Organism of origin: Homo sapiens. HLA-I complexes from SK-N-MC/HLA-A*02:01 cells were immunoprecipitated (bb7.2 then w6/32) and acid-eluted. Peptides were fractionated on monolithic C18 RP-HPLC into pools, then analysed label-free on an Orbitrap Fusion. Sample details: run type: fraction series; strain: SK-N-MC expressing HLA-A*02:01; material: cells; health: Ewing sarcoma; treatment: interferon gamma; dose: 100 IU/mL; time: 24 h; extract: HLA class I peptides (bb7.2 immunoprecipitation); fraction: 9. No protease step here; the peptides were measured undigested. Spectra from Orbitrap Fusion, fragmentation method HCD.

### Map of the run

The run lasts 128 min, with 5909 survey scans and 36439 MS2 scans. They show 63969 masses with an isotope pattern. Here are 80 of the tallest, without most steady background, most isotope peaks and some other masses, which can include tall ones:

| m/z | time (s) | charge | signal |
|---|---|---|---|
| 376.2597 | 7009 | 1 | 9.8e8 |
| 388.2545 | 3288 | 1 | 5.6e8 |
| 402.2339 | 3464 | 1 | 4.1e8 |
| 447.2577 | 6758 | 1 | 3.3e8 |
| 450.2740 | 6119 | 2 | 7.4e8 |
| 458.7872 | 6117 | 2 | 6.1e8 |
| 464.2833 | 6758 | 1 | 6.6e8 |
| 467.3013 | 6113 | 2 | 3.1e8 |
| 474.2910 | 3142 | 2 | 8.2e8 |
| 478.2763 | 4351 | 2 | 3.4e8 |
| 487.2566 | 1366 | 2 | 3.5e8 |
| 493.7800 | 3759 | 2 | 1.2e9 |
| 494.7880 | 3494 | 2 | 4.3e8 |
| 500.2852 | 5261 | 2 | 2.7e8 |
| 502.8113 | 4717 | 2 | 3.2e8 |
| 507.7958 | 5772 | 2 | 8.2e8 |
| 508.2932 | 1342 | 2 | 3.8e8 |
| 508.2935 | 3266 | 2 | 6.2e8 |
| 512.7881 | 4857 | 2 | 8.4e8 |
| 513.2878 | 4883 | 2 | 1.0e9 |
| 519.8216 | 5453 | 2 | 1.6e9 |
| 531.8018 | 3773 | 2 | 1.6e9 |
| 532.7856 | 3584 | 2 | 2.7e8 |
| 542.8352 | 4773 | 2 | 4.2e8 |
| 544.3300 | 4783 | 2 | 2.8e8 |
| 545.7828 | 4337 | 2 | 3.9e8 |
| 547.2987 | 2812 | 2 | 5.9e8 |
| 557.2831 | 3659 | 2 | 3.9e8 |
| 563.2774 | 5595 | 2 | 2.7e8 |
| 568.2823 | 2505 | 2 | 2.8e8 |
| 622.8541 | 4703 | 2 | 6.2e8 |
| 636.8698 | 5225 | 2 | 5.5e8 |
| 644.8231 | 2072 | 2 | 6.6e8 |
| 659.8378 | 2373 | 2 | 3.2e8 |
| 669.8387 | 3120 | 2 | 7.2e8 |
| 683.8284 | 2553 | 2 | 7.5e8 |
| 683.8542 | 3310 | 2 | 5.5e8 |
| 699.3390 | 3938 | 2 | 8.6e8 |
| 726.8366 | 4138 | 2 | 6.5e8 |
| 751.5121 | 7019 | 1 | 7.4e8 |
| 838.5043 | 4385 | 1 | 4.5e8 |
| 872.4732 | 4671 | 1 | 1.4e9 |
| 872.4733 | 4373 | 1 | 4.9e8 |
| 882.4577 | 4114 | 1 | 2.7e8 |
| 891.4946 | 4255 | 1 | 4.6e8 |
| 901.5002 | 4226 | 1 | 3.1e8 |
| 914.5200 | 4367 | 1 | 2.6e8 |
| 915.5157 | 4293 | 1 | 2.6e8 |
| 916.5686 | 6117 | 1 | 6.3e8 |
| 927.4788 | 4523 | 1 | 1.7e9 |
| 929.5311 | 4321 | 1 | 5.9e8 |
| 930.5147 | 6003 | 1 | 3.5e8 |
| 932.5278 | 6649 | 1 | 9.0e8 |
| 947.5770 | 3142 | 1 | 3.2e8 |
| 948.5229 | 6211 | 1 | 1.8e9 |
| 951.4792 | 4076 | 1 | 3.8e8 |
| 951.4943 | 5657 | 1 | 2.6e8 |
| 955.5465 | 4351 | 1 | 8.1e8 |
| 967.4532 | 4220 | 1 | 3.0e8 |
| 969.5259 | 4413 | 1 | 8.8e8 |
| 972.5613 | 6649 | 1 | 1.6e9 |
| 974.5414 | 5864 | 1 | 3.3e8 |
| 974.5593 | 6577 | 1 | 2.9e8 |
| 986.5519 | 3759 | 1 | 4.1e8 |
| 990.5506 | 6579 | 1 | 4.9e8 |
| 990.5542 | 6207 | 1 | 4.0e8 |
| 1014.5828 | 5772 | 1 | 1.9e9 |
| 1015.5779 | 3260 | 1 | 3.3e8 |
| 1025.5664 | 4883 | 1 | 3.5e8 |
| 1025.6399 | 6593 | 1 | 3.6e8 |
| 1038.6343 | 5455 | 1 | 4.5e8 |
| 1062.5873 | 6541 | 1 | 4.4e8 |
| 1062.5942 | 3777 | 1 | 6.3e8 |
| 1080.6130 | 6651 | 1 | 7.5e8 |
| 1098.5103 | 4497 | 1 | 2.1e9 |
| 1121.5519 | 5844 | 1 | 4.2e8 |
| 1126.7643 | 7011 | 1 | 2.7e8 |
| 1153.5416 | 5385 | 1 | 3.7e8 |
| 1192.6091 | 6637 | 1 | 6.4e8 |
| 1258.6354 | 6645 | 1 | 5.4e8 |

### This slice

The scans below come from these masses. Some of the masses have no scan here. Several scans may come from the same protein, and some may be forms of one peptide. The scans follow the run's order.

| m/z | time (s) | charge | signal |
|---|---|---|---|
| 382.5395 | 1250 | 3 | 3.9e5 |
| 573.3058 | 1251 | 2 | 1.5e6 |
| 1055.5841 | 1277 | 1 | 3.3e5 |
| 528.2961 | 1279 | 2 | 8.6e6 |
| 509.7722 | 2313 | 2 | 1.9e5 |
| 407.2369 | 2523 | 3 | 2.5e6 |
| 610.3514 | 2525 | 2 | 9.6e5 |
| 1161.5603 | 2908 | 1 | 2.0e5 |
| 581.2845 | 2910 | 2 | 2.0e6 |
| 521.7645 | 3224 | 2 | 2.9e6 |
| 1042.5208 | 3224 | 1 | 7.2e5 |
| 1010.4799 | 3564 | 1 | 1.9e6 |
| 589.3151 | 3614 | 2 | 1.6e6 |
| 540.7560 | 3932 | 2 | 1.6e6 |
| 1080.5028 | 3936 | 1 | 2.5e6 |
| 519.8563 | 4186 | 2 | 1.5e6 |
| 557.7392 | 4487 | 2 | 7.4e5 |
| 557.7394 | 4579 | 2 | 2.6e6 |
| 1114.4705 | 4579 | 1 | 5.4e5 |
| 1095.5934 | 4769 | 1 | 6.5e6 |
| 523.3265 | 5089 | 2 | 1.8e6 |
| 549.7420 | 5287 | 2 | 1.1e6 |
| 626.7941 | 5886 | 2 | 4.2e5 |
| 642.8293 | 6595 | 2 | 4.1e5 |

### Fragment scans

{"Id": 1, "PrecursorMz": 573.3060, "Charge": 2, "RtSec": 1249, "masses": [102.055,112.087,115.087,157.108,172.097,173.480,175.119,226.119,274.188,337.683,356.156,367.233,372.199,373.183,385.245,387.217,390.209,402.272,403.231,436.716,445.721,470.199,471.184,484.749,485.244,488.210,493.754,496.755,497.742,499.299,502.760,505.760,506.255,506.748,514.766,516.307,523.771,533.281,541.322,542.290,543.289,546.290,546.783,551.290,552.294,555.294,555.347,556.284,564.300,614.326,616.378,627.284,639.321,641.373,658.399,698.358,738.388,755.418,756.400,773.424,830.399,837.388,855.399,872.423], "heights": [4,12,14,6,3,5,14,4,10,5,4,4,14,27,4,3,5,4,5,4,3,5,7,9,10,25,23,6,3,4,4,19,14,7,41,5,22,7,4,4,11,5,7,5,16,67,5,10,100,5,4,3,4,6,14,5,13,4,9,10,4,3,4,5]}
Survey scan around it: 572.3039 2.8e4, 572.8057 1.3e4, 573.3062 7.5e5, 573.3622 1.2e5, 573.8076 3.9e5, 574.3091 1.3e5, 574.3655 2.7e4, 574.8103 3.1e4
Fragment assignments: [(274.188, "y2 +RV"), (403.231, "y3 +E"), (658.399, "y5 +RV"), (773.424, "y6 +D"), (387.217, "y6^2+"), (373.183, "b3 +RTD"), (488.210, "b4 +D"), (872.423, "b7 +RVE"), (436.716, "b7^2+"), (514.766, "b8^2+ +R"), (641.373, "y5-NH3"), (755.418, "y6-H2O"), (756.400, "y6-NH3"), (356.156, "b3-NH3"), (470.199, "b4-H2O"), (471.184, "b4-NH3"), (627.284, "b5-NH3"), (855.399, "b7-NH3"), (505.760, "b8-H2O^2+"), (506.255, "b8-NH3^2+"), (564.300, "precursor-H2O^2+"), (541.322, "RVER internal"), (102.055, "imm E"), (112.087, "imm R-NH3")]
Putative IDs:
- RTDDRVERV - 0.99

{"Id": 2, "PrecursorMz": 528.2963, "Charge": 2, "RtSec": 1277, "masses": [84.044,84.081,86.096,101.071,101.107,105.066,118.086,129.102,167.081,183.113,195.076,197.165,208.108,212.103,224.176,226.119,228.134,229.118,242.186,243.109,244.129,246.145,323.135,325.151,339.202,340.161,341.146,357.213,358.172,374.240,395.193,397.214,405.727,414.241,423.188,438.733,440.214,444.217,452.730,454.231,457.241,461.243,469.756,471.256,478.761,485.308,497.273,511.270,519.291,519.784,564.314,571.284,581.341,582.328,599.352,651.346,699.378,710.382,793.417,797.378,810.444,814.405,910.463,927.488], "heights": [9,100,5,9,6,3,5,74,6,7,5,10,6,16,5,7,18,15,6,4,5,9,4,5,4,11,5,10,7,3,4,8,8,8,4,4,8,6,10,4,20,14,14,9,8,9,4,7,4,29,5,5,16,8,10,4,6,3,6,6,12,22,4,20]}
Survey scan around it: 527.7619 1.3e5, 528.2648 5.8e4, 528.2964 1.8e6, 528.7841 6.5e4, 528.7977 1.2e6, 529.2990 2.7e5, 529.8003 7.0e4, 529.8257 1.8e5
Fragment assignments: [(118.086, "y1 +V"), (246.145, "y2 +Q"), (457.241, "y4 +PN"), (571.284, "y5 +N"), (699.378, "y6 +K"), (814.405, "y7 +D"), (927.488, "y8 +L"), (242.186, "b2 +KL"), (357.213, "b3 +D"), (485.308, "b4 +K"), (599.352, "b5 +N"), (810.444, "b7 +PN"), (405.727, "b7^2+"), (469.756, "b8^2+ +Q"), (228.134, "y2-H2O"), (229.118, "y2-NH3"), (440.214, "y4-NH3"), (797.378, "y7-NH3"), (910.463, "y8-NH3"), (224.176, "b2-H2O"), (339.202, "b3-H2O"), (581.341, "b5-H2O"), (582.328, "b5-NH3"), (793.417, "b7-NH3"), (397.214, "b7-NH3^2+"), (461.243, "b8-NH3^2+"), (101.107, "a1"), (519.291, "precursor-H2O^2+"), (519.784, "precursor-NH3^2+"), (212.103, "NP internal"), (243.109, "NQ internal"), (244.129, "DK internal"), (340.161, "PNQ internal"), (358.172, "DKN internal"), (471.256, "LDKN internal"), (84.044, "imm Q-NH3"), (84.081, "imm K-NH3"), (86.096, "imm L/I"), (101.071, "imm Q")]
Putative IDs:
- KLDKNPNQV - 0.99

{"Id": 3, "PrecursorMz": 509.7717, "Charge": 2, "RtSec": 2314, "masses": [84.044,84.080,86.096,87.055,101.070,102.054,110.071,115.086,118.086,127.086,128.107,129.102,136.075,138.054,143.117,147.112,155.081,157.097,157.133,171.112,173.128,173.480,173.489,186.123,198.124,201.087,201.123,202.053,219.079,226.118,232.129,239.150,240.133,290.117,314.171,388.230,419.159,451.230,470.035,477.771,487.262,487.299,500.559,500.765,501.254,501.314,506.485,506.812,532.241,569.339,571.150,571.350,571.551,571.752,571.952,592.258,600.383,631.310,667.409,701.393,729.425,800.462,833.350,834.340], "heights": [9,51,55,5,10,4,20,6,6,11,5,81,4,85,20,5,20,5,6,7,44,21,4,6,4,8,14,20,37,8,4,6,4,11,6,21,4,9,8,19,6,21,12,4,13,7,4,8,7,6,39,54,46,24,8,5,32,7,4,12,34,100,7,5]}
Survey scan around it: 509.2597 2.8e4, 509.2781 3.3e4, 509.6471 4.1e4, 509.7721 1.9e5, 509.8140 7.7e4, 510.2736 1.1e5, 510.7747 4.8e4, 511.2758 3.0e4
Fragment assignments: [(118.086, "y1 +V"), (232.129, "y2 +N"), (388.230, "y3 +R"), (487.299, "y4 +V"), (600.383, "y5 +L"), (729.425, "y6 +E"), (800.462, "y7 +A"), (219.079, "b2 +AM[+15.9949]"), (290.117, "b3 +A"), (419.159, "b4 +E"), (532.241, "b5 +L"), (631.310, "b6 +V"), (451.230, "b8^2+ +RN"), (155.081, "b2-CH4SO"), (226.118, "b3-CH4SO"), (477.771, "precursor-CH4SO^2+"), (500.765, "precursor-H2O^2+"), (501.254, "precursor-NH3^2+"), (314.171, "AEL internal"), (84.044, "imm E-H2O"), (86.096, "imm L/I"), (87.055, "imm N"), (102.054, "imm E")]
Putative IDs:
- AM[+15.9949]AELVRNV - 0.99

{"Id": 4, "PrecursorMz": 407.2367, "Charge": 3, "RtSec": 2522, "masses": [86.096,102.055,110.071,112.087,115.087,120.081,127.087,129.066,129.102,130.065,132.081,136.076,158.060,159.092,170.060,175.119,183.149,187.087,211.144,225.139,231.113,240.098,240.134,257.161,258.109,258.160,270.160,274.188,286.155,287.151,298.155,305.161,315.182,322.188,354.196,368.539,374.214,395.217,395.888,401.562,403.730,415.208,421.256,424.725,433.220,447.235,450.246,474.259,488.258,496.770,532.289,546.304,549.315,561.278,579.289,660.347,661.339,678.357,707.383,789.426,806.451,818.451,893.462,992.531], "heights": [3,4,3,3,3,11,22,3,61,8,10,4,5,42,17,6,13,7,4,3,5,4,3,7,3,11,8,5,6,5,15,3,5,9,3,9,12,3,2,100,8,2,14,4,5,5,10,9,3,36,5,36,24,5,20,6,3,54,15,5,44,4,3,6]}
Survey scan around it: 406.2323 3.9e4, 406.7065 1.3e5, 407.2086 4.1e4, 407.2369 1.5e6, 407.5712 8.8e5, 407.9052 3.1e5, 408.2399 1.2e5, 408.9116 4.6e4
Fragment assignments: [(274.188, "y2 +RV"), (421.256, "y3 +F"), (549.315, "y4 +Q"), (678.357, "y5 +E"), (806.451, "y6 +K"), (403.730, "y6^2+"), (992.531, "y7 +W"), (496.770, "y7^2+"), (546.304, "y8^2+ +V"), (257.161, "y2-NH3"), (532.289, "y4-NH3"), (660.347, "y5-H2O"), (789.426, "y6-NH3"), (395.217, "y6-NH3^2+"), (488.258, "y7-NH3^2+"), (211.144, "b2-NH3"), (401.562, "precursor-NH3^3+"), (240.098, "EQ-H2O internal"), (258.109, "EQ internal"), (258.160, "VW-CO internal"), (286.155, "VW internal"), (315.182, "WK internal"), (561.278, "EQFR internal"), (102.055, "imm E"), (112.087, "imm R-NH3"), (120.081, "imm F"), (159.092, "imm W")]
Putative IDs:
- KVWKEQFRV - 0.99

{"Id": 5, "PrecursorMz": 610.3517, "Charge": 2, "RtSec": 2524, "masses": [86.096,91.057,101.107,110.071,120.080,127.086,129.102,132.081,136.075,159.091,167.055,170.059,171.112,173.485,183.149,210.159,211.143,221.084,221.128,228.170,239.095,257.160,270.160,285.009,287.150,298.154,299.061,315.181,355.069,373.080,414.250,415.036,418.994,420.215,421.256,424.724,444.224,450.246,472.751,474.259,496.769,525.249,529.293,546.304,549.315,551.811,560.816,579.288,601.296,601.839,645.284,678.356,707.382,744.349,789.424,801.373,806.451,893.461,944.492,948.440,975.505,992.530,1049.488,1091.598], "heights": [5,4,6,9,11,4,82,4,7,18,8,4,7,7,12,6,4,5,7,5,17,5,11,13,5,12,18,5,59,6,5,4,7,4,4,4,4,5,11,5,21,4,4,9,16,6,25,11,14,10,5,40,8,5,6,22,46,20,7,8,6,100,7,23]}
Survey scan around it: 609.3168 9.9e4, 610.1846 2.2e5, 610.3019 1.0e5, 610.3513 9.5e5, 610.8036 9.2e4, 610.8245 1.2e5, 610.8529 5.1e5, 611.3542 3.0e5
The same neutral mass as scan 4, in a different charge state and at about the same time. Recurring here: that scan's y3, y4, y5, y6, y7, y7^2+ and y8^2+.
Fragment assignments: [(421.256, "y3 +FRV"), (549.315, "y4 +Q"), (678.356, "y5 +E"), (806.451, "y6 +K"), (992.530, "y7 +W"), (496.769, "y7^2+"), (1091.598, "y8 +V"), (546.304, "y8^2+"), (228.170, "b2 +KV"), (414.250, "b3 +W"), (551.811, "b8^2+"), (257.160, "y2-NH3"), (789.424, "y6-NH3"), (975.505, "y7-NH3"), (210.159, "b2-H2O"), (211.143, "b2-NH3"), (101.107, "a1"), (601.839, "precursor-NH3^2+"), (315.181, "WK internal"), (444.224, "WKE internal"), (120.080, "imm F"), (159.091, "imm W")]
Putative IDs:
- KVWKEQFRV - 0.99

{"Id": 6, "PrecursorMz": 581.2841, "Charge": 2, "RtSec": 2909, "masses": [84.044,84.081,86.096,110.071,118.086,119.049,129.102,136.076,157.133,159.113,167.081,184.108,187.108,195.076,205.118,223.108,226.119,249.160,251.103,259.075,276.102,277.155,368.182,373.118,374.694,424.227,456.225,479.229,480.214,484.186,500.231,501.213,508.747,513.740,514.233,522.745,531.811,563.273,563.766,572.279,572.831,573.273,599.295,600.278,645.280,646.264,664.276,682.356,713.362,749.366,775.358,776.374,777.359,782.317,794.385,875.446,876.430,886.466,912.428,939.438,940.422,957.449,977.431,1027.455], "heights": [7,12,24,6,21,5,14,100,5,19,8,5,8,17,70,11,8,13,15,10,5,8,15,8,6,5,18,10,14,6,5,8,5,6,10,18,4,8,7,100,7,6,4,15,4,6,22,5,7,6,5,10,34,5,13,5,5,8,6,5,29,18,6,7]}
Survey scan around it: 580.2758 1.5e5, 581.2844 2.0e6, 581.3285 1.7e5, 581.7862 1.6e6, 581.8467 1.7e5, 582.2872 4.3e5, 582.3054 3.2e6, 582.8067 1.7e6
Fragment assignments: [(118.086, "y1 +V"), (205.118, "y2 +S"), (368.182, "y3 +Y"), (886.466, "y7"), (276.102, "b2 +QM[+15.9949]"), (794.385, "b6"), (957.449, "b7 +Y"), (479.229, "b7^2+"), (522.745, "b8^2+ +S"), (187.108, "y2-H2O"), (508.747, "y8-NH3^2+"), (259.075, "b2-NH3"), (373.118, "b3-NH3"), (500.231, "b4-H2O"), (501.213, "b4-NH3"), (664.276, "b5-NH3"), (776.374, "b6-H2O"), (777.359, "b6-NH3"), (939.438, "b7-H2O"), (940.422, "b7-NH3"), (1027.455, "b8-NH3"), (513.740, "b8-H2O^2+"), (514.233, "b8-NH3^2+"), (572.279, "precursor-H2O^2+"), (223.108, "YS-CO internal"), (249.160, "YL-CO internal"), (251.103, "YS internal"), (277.155, "YL internal"), (84.044, "imm Q-NH3"), (84.081, "imm K-NH3"), (86.096, "imm L/I"), (136.076, "imm Y")]
Putative IDs:
- QM[+15.9949]NKYLYSV - 0.99

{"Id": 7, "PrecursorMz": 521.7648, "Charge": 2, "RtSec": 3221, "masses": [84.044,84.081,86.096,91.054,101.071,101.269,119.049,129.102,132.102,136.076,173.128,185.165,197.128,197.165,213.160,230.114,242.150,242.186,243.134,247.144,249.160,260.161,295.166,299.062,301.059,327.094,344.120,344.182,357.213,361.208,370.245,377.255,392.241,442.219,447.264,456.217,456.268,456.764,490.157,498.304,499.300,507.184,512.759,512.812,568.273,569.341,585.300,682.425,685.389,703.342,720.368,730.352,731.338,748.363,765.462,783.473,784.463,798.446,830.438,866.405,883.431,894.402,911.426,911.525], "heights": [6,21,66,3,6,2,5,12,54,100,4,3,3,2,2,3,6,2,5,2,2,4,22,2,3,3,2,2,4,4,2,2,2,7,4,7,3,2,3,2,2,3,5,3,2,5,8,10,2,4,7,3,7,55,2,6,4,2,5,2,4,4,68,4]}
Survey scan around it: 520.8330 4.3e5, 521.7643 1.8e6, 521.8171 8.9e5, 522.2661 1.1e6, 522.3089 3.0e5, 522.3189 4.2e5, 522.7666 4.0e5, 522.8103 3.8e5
Fragment assignments: [(132.102, "y1 +I"), (295.166, "y2 +Y"), (242.186, "b2 +KL"), (357.213, "b3 +D"), (585.300, "b6 +NGG"), (748.363, "b7 +Y"), (911.426, "b8 +Y"), (456.217, "b8^2+"), (568.273, "b6-NH3"), (730.352, "b7-H2O"), (731.338, "b7-NH3"), (894.402, "b8-NH3"), (720.368, "a7"), (883.431, "a8"), (512.759, "precursor-H2O^2+"), (344.120, "DNGG internal"), (84.081, "imm K-NH3"), (86.096, "imm L/I"), (136.076, "imm Y")]
Putative IDs:
- KLDNGGYYI - 0.99
Probably mixed in: KLQQALTQL (2+, m/z 521.82): y2 260.161, y3 361.208, b3 370.245, b4 498.304, b5 569.341, b6 682.425, b7 783.473, b8 911.525

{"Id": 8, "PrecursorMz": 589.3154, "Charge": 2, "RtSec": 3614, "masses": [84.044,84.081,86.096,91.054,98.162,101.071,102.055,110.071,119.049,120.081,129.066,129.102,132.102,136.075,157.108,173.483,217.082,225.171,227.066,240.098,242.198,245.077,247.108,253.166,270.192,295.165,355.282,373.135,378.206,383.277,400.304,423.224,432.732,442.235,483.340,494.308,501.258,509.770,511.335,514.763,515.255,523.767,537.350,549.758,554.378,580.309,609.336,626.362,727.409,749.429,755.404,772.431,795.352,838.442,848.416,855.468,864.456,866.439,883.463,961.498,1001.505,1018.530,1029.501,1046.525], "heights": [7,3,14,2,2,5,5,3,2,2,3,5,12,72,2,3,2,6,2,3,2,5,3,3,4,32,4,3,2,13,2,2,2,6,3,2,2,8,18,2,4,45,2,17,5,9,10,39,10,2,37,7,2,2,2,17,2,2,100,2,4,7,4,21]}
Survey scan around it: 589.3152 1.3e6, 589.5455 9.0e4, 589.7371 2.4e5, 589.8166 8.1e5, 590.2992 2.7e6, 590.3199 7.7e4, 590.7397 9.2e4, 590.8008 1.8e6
Fragment assignments: [(132.102, "y1 +L"), (295.165, "y2 +Y"), (423.224, "y3 +Q"), (795.352, "y6 +QDE"), (270.192, "b2 +RI"), (383.277, "b3 +L"), (511.335, "b4 +Q"), (626.362, "b5 +D"), (755.404, "b6 +E"), (378.206, "b6^2+"), (883.463, "b7 +Q"), (442.235, "b7^2+"), (1046.525, "b8 +Y"), (523.767, "b8^2+"), (253.166, "b2-NH3"), (494.308, "b4-NH3"), (609.336, "b5-NH3"), (866.439, "b7-NH3"), (1029.501, "b8-NH3"), (514.763, "b8-H2O^2+"), (515.255, "b8-NH3^2+"), (242.198, "a2"), (355.282, "a3"), (483.340, "a4"), (727.409, "a6"), (855.468, "a7"), (1018.530, "a8"), (580.309, "precursor-H2O^2+"), (217.082, "DE-CO internal"), (227.066, "DE-H2O internal"), (245.077, "DE internal"), (373.135, "QDE internal"), (84.044, "imm E-H2O"), (86.096, "imm L/I"), (101.071, "imm Q"), (102.055, "imm E"), (136.075, "imm Y")]
Putative IDs:
- RILQDEQYL - 0.99

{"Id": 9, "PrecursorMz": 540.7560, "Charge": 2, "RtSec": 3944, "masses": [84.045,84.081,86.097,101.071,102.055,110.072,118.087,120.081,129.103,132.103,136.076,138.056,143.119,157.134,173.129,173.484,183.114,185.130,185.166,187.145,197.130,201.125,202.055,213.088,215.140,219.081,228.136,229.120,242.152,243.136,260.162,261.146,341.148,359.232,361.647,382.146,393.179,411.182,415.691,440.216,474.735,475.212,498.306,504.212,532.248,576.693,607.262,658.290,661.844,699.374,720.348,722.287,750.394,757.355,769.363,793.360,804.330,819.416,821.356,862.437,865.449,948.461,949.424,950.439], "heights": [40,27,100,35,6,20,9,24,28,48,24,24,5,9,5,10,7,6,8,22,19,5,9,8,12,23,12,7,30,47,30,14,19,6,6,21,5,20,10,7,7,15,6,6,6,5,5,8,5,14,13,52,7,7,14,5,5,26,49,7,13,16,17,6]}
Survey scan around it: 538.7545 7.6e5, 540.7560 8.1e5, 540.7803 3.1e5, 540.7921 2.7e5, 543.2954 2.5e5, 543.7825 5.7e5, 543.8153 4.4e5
Fragment assignments: [(132.103, "y1 +L"), (260.162, "y2 +Q"), (359.232, "y3 +V"), (699.374, "y6 +PDQ"), (862.437, "y7 +Y"), (219.081, "b2 +AM[+15.9949]"), (382.146, "b3 +Y"), (722.287, "b6 +PDQ"), (821.356, "b7 +V"), (949.424, "b8 +Q"), (242.152, "y2-H2O"), (243.136, "y2-NH3"), (658.290, "b6-CH4SO"), (757.355, "b7-CH4SO"), (804.330, "b7-NH3"), (793.360, "a7"), (532.248, "precursor-NH3^2+"), (213.088, "PD internal"), (228.136, "QV internal"), (341.148, "PDQ internal"), (440.216, "PDQV internal"), (504.212, "YPDQ internal"), (84.045, "imm Q-NH3"), (86.097, "imm L/I"), (101.071, "imm Q"), (136.076, "imm Y")]
Putative IDs:
- AM[+15.9949]YPDQVQL - 0.99

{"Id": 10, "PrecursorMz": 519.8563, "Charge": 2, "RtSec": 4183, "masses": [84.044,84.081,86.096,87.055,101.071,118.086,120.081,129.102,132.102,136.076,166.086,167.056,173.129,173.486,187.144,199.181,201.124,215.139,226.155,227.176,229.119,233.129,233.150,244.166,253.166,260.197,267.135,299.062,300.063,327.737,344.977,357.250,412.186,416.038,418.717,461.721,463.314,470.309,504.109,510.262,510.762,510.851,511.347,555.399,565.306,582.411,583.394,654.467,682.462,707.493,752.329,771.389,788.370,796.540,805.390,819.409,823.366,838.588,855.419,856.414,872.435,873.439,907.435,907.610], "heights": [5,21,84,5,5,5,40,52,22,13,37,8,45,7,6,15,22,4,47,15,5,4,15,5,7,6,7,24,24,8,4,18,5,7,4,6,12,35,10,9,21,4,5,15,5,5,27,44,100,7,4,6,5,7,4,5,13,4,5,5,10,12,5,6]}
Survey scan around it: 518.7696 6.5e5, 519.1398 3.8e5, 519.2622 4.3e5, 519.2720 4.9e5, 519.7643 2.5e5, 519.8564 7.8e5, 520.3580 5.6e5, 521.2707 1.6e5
Fragment assignments: [(132.102, "y1 +L"), (260.197, "y2 +K"), (357.250, "y3 +P"), (838.588, "y7"), (201.124, "b2 +SL"), (470.309, "b4 +IR"), (583.394, "b5 +L"), (682.462, "b6 +V"), (907.610, "b8 +PK"), (173.129, "a2"), (555.399, "a5"), (654.467, "a6"), (510.851, "precursor-H2O^2+"), (511.347, "precursor-NH3^2+"), (84.081, "imm K-NH3"), (86.096, "imm L/I")]
Putative IDs:
- SLIRLVPKL - 0.99

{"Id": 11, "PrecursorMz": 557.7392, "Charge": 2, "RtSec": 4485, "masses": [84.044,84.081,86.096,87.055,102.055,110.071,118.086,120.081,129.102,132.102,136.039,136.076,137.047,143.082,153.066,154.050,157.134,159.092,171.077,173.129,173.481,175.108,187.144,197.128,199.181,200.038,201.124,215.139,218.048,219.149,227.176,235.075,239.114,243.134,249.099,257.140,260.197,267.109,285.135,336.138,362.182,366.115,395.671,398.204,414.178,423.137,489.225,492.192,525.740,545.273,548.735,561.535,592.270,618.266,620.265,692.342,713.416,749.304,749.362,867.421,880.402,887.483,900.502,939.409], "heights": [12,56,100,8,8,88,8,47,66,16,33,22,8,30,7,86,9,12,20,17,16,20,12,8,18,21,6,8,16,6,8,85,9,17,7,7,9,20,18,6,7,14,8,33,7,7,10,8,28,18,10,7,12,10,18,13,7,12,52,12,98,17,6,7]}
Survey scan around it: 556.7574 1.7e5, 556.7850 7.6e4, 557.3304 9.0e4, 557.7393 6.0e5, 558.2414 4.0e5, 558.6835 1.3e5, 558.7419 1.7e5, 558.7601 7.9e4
Fragment assignments: [(132.102, "y1 +L"), (398.204, "y3 +HE"), (545.273, "y4 +F"), (692.342, "y5 +F"), (749.362, "y6 +G"), (880.402, "y7 +M"), (235.075, "b2 +SM[+15.9949]"), (366.115, "b3 +M"), (423.137, "b4 +G"), (492.192, "b8^2+"), (243.134, "y2-H2O"), (171.077, "b2-CH4SO"), (525.740, "precursor-CH4SO^2+"), (548.735, "precursor-H2O^2+"), (239.114, "HE-CO internal"), (249.099, "HE-H2O internal"), (257.140, "FH-CO internal"), (267.109, "HE internal"), (285.135, "FH internal"), (336.138, "MGF internal"), (414.178, "FHE internal"), (489.225, "GFFH internal"), (84.044, "imm E-H2O"), (86.096, "imm L/I"), (102.055, "imm E"), (110.071, "imm H"), (120.081, "imm F")]
Putative IDs:
- SM[+15.9949]MGFFHEL - 0.99

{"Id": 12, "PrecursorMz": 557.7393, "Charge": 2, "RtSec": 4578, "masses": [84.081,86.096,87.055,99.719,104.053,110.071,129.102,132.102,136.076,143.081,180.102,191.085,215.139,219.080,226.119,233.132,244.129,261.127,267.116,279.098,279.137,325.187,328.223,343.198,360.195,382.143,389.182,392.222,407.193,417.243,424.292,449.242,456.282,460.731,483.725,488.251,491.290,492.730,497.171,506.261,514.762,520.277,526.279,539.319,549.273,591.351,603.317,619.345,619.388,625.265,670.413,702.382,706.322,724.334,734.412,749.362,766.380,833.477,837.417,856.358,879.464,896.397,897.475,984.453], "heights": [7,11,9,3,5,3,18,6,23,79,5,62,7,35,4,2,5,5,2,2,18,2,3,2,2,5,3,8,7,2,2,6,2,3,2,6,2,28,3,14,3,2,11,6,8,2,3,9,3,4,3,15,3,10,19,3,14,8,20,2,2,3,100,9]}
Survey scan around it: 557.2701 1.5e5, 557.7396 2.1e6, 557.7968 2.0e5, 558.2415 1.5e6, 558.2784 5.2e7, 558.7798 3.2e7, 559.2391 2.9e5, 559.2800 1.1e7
Fragment assignments: [(132.102, "y1 +L"), (749.362, "y6"), (896.397, "y7 +M[+15.9949]"), (219.080, "b2 +SM"), (191.085, "a2"), (86.096, "imm L/I"), (104.053, "imm M"), (110.071, "imm H")]
Putative IDs:
- SMM[+15.9949]GFFHEL - 0.85
- something unlisted - 0.15
Probably mixed in: SMYDKVLM[+15.9949]L (2+, m/z 558.28): y2 279.137, b3 382.143, y3 392.222, y4 491.290, b4 497.171, y5 619.388, b5 625.265, b6 724.334, y6 734.412, b7 837.417, y7 897.475, b8 984.453

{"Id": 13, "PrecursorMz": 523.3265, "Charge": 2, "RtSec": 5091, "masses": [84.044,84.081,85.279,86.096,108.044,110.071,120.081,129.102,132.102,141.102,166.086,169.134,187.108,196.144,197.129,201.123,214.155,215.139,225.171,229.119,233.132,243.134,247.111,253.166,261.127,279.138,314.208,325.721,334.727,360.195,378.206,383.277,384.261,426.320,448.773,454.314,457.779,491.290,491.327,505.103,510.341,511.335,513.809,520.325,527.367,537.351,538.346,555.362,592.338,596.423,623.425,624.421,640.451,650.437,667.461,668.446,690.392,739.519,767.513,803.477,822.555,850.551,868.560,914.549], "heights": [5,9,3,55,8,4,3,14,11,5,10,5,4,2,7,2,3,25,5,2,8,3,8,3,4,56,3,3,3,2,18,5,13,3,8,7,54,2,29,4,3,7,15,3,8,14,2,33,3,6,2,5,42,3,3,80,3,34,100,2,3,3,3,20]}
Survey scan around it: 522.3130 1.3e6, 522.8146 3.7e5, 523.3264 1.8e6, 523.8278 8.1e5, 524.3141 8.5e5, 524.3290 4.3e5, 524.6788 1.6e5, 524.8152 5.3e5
Fragment assignments: [(132.102, "y1 +L"), (279.138, "y2 +M[+15.9949]"), (378.206, "y3 +V"), (491.290, "y4 +I"), (592.338, "y5 +T"), (383.277, "b3 +RLL"), (454.314, "b4 +A"), (555.362, "b5 +T"), (668.446, "b6 +I"), (334.727, "b6^2+"), (767.513, "b7 +V"), (384.261, "b7^2+"), (914.549, "b8 +M[+15.9949]"), (457.779, "b8^2+"), (215.139, "y2-CH4SO"), (261.127, "y2-H2O"), (314.208, "y3-CH4SO"), (360.195, "y3-H2O"), (253.166, "b2-NH3"), (537.351, "b5-H2O"), (650.437, "b6-H2O"), (325.721, "b6-H2O^2+"), (850.551, "b8-CH4SO"), (448.773, "b8-H2O^2+"), (426.320, "a4"), (527.367, "a5"), (640.451, "a6"), (739.519, "a7"), (491.327, "precursor-CH4SO^2+"), (247.111, "VM[+15.9949] internal"), (86.096, "imm L/I")]
Putative IDs:
- RLLATIVM[+15.9949]L - 0.99

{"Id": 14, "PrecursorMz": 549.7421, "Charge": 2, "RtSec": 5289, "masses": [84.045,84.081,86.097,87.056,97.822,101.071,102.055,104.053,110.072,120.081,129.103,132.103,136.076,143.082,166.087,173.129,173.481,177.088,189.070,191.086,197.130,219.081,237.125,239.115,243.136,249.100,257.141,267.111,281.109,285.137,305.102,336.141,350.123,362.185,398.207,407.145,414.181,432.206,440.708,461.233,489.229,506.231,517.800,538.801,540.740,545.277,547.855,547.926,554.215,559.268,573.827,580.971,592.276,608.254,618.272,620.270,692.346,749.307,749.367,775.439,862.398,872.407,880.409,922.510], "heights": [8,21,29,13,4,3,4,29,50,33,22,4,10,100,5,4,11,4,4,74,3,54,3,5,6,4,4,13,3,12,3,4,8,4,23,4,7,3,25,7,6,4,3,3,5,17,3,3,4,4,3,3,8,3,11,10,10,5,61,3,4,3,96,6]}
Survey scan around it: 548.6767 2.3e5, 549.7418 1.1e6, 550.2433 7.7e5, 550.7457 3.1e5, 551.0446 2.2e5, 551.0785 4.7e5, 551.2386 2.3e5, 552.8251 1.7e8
Compared with scan 11, this peptide measures about 15.99 Da lighter. Shared peaks include scan 11's y1, y3, y4, y5, y6 and y7. Moved by the same mass: scan 11's b2 to 219.081, b3 to 350.123, b4 to 407.145.
Fragment assignments: [(132.103, "y1 +L"), (398.207, "y3 +HE"), (545.277, "y4 +F"), (692.346, "y5 +F"), (749.367, "y6 +G"), (880.409, "y7 +M"), (440.708, "y7^2+"), (506.231, "y8^2+ +M"), (219.081, "b2 +SM"), (350.123, "b3 +M"), (407.145, "b4 +G"), (554.215, "b5 +F"), (243.136, "y2-H2O"), (862.398, "y7-H2O"), (191.086, "a2"), (540.740, "precursor-H2O^2+"), (189.070, "MG internal"), (239.115, "HE-CO internal"), (249.100, "HE-H2O internal"), (257.141, "FH-CO internal"), (267.111, "HE internal"), (285.137, "FH internal"), (336.141, "MGF internal"), (414.181, "FHE internal"), (432.206, "FFH internal"), (489.229, "GFFH internal"), (84.045, "imm E-H2O"), (86.097, "imm L/I"), (102.055, "imm E"), (104.053, "imm M"), (110.072, "imm H"), (120.081, "imm F")]
Putative IDs:
- SMMGFFHEL - 0.99

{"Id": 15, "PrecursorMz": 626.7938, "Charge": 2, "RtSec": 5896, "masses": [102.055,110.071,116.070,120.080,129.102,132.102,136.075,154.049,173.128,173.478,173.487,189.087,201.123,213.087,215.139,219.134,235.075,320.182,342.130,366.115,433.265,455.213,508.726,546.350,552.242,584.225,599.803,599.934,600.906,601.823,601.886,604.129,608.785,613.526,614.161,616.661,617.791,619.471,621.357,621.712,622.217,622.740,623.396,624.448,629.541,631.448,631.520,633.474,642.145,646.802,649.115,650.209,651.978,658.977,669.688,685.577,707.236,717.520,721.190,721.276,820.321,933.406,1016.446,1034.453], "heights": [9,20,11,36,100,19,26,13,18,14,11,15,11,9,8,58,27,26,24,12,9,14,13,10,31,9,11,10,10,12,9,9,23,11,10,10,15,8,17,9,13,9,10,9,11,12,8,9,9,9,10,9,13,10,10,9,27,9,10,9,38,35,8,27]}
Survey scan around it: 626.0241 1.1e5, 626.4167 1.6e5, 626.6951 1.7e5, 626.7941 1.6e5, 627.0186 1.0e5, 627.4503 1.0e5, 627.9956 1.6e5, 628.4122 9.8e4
Fragment assignments: [(132.102, "y1 +L"), (219.134, "y2 +S"), (320.182, "y3 +T"), (433.265, "y4 +L"), (546.350, "y5 +L"), (235.075, "b2 +SM[+15.9949]"), (366.115, "b3 +M"), (707.236, "b6 +PDE"), (820.321, "b7 +L"), (933.406, "b8 +L"), (1034.453, "b9 +T"), (201.123, "y2-H2O"), (1016.446, "b9-H2O"), (617.791, "precursor-H2O^2+"), (342.130, "PDE internal"), (455.213, "PDEL internal"), (102.055, "imm E")]
Putative IDs:
- SM[+15.9949]MPDELLTSL - 0.95

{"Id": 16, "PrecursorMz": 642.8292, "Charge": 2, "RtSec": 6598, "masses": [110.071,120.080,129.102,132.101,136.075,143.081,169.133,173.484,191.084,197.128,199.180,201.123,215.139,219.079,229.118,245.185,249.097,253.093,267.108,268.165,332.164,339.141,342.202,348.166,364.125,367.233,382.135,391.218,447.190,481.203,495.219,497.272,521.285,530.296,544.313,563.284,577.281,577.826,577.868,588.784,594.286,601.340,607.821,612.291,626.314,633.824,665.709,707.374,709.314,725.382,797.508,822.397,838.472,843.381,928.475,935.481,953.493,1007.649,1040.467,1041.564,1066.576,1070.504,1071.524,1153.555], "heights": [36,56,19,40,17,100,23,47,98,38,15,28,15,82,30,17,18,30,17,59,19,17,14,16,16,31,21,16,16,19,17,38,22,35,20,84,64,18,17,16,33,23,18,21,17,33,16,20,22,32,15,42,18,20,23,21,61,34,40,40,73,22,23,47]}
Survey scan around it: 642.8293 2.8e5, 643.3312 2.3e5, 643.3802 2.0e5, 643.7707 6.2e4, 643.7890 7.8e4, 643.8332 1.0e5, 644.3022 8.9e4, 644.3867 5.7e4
Fragment assignments: [(132.101, "y1 +L"), (245.185, "y2 +L"), (497.272, "y4 +HD"), (626.314, "y5 +E"), (725.382, "y6 +V"), (838.472, "y7 +I"), (953.493, "y8 +D"), (1066.576, "y9 +L"), (219.079, "b2 +SM"), (332.164, "b3 +L"), (447.190, "b4 +D"), (1040.467, "b9"), (1153.555, "b10 +L"), (577.281, "b10^2+"), (342.202, "y3-H2O"), (707.374, "y6-H2O"), (935.481, "y8-H2O"), (191.084, "a2"), (633.824, "precursor-H2O^2+"), (364.125, "EHD-H2O internal"), (382.135, "EHD internal"), (481.203, "VEHD internal"), (495.219, "EHDL internal"), (110.071, "imm H")]
Putative IDs:
- SMLDIVEHDLL - 0.99

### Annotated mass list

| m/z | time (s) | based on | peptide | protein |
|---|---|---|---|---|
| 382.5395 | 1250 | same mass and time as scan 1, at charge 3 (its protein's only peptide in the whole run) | RTDDRVERV | MGST1 (rests on one peptide) |
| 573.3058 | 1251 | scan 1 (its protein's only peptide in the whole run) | RTDDRVERV | MGST1 (rests on one peptide) |
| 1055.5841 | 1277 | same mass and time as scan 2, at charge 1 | KLDKNPNQV | CASP8AP2 |
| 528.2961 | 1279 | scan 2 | KLDKNPNQV | CASP8AP2 |
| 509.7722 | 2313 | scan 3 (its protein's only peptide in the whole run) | AM[+15.9949]AELVRNV | ARVCF (rests on one peptide) |
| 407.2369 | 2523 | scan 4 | KVWKEQFRV | FBXO21 |
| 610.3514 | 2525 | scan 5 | KVWKEQFRV | FBXO21 |
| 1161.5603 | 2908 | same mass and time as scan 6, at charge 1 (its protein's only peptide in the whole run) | QM[+15.9949]NKYLYSV | KATNA1 (rests on one peptide) |
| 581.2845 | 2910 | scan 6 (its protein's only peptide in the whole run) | QM[+15.9949]NKYLYSV | KATNA1 (rests on one peptide) |
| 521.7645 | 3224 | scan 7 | KLDNGGYYI | FYN (or a close relative) |
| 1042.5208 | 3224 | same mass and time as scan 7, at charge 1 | KLDNGGYYI | FYN (or a close relative) |
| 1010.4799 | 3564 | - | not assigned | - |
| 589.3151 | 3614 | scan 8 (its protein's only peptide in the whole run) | RILQDEQYL | DCAF4 (rests on one peptide) |
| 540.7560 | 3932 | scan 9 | AM[+15.9949]YPDQVQL | FBXO21 |
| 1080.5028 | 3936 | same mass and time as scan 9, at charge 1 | AM[+15.9949]YPDQVQL | FBXO21 |
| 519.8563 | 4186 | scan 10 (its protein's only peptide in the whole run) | SLIRLVPKL | HTT (rests on one peptide) |
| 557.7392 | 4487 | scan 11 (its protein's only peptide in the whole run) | SM[+15.9949]MGFFHEL | DHTKD1 (rests on one peptide) |
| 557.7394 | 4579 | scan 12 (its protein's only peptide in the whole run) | SMM[+15.9949]GFFHEL | DHTKD1 (rests on one peptide) |
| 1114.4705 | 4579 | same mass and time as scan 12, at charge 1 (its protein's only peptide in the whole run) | SMM[+15.9949]GFFHEL | DHTKD1 (rests on one peptide) |
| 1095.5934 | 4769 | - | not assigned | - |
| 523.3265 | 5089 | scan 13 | RLLATIVM[+15.9949]L | SFT2D1 |
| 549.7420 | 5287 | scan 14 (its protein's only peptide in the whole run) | SMMGFFHEL | DHTKD1 (rests on one peptide) |
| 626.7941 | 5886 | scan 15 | SM[+15.9949]MPDELLTSL | CASP8AP2 |
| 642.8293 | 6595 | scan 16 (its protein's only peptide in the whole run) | SMLDIVEHDLL | BTAF1 (rests on one peptide) |

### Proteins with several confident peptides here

- Scans 2 and 15: 2 peptides of CASP8-associated protein 2 (CASP8AP2, Q9UKL3). These scans cover residues 1559-1569 and 1957-1965 of its 1982 residues.
- Scans 4, 5 and 9: 2 peptides of F-box only protein 21 (FBXO21, O94952). These scans cover residues 71-79 and 417-425 of its 628 residues.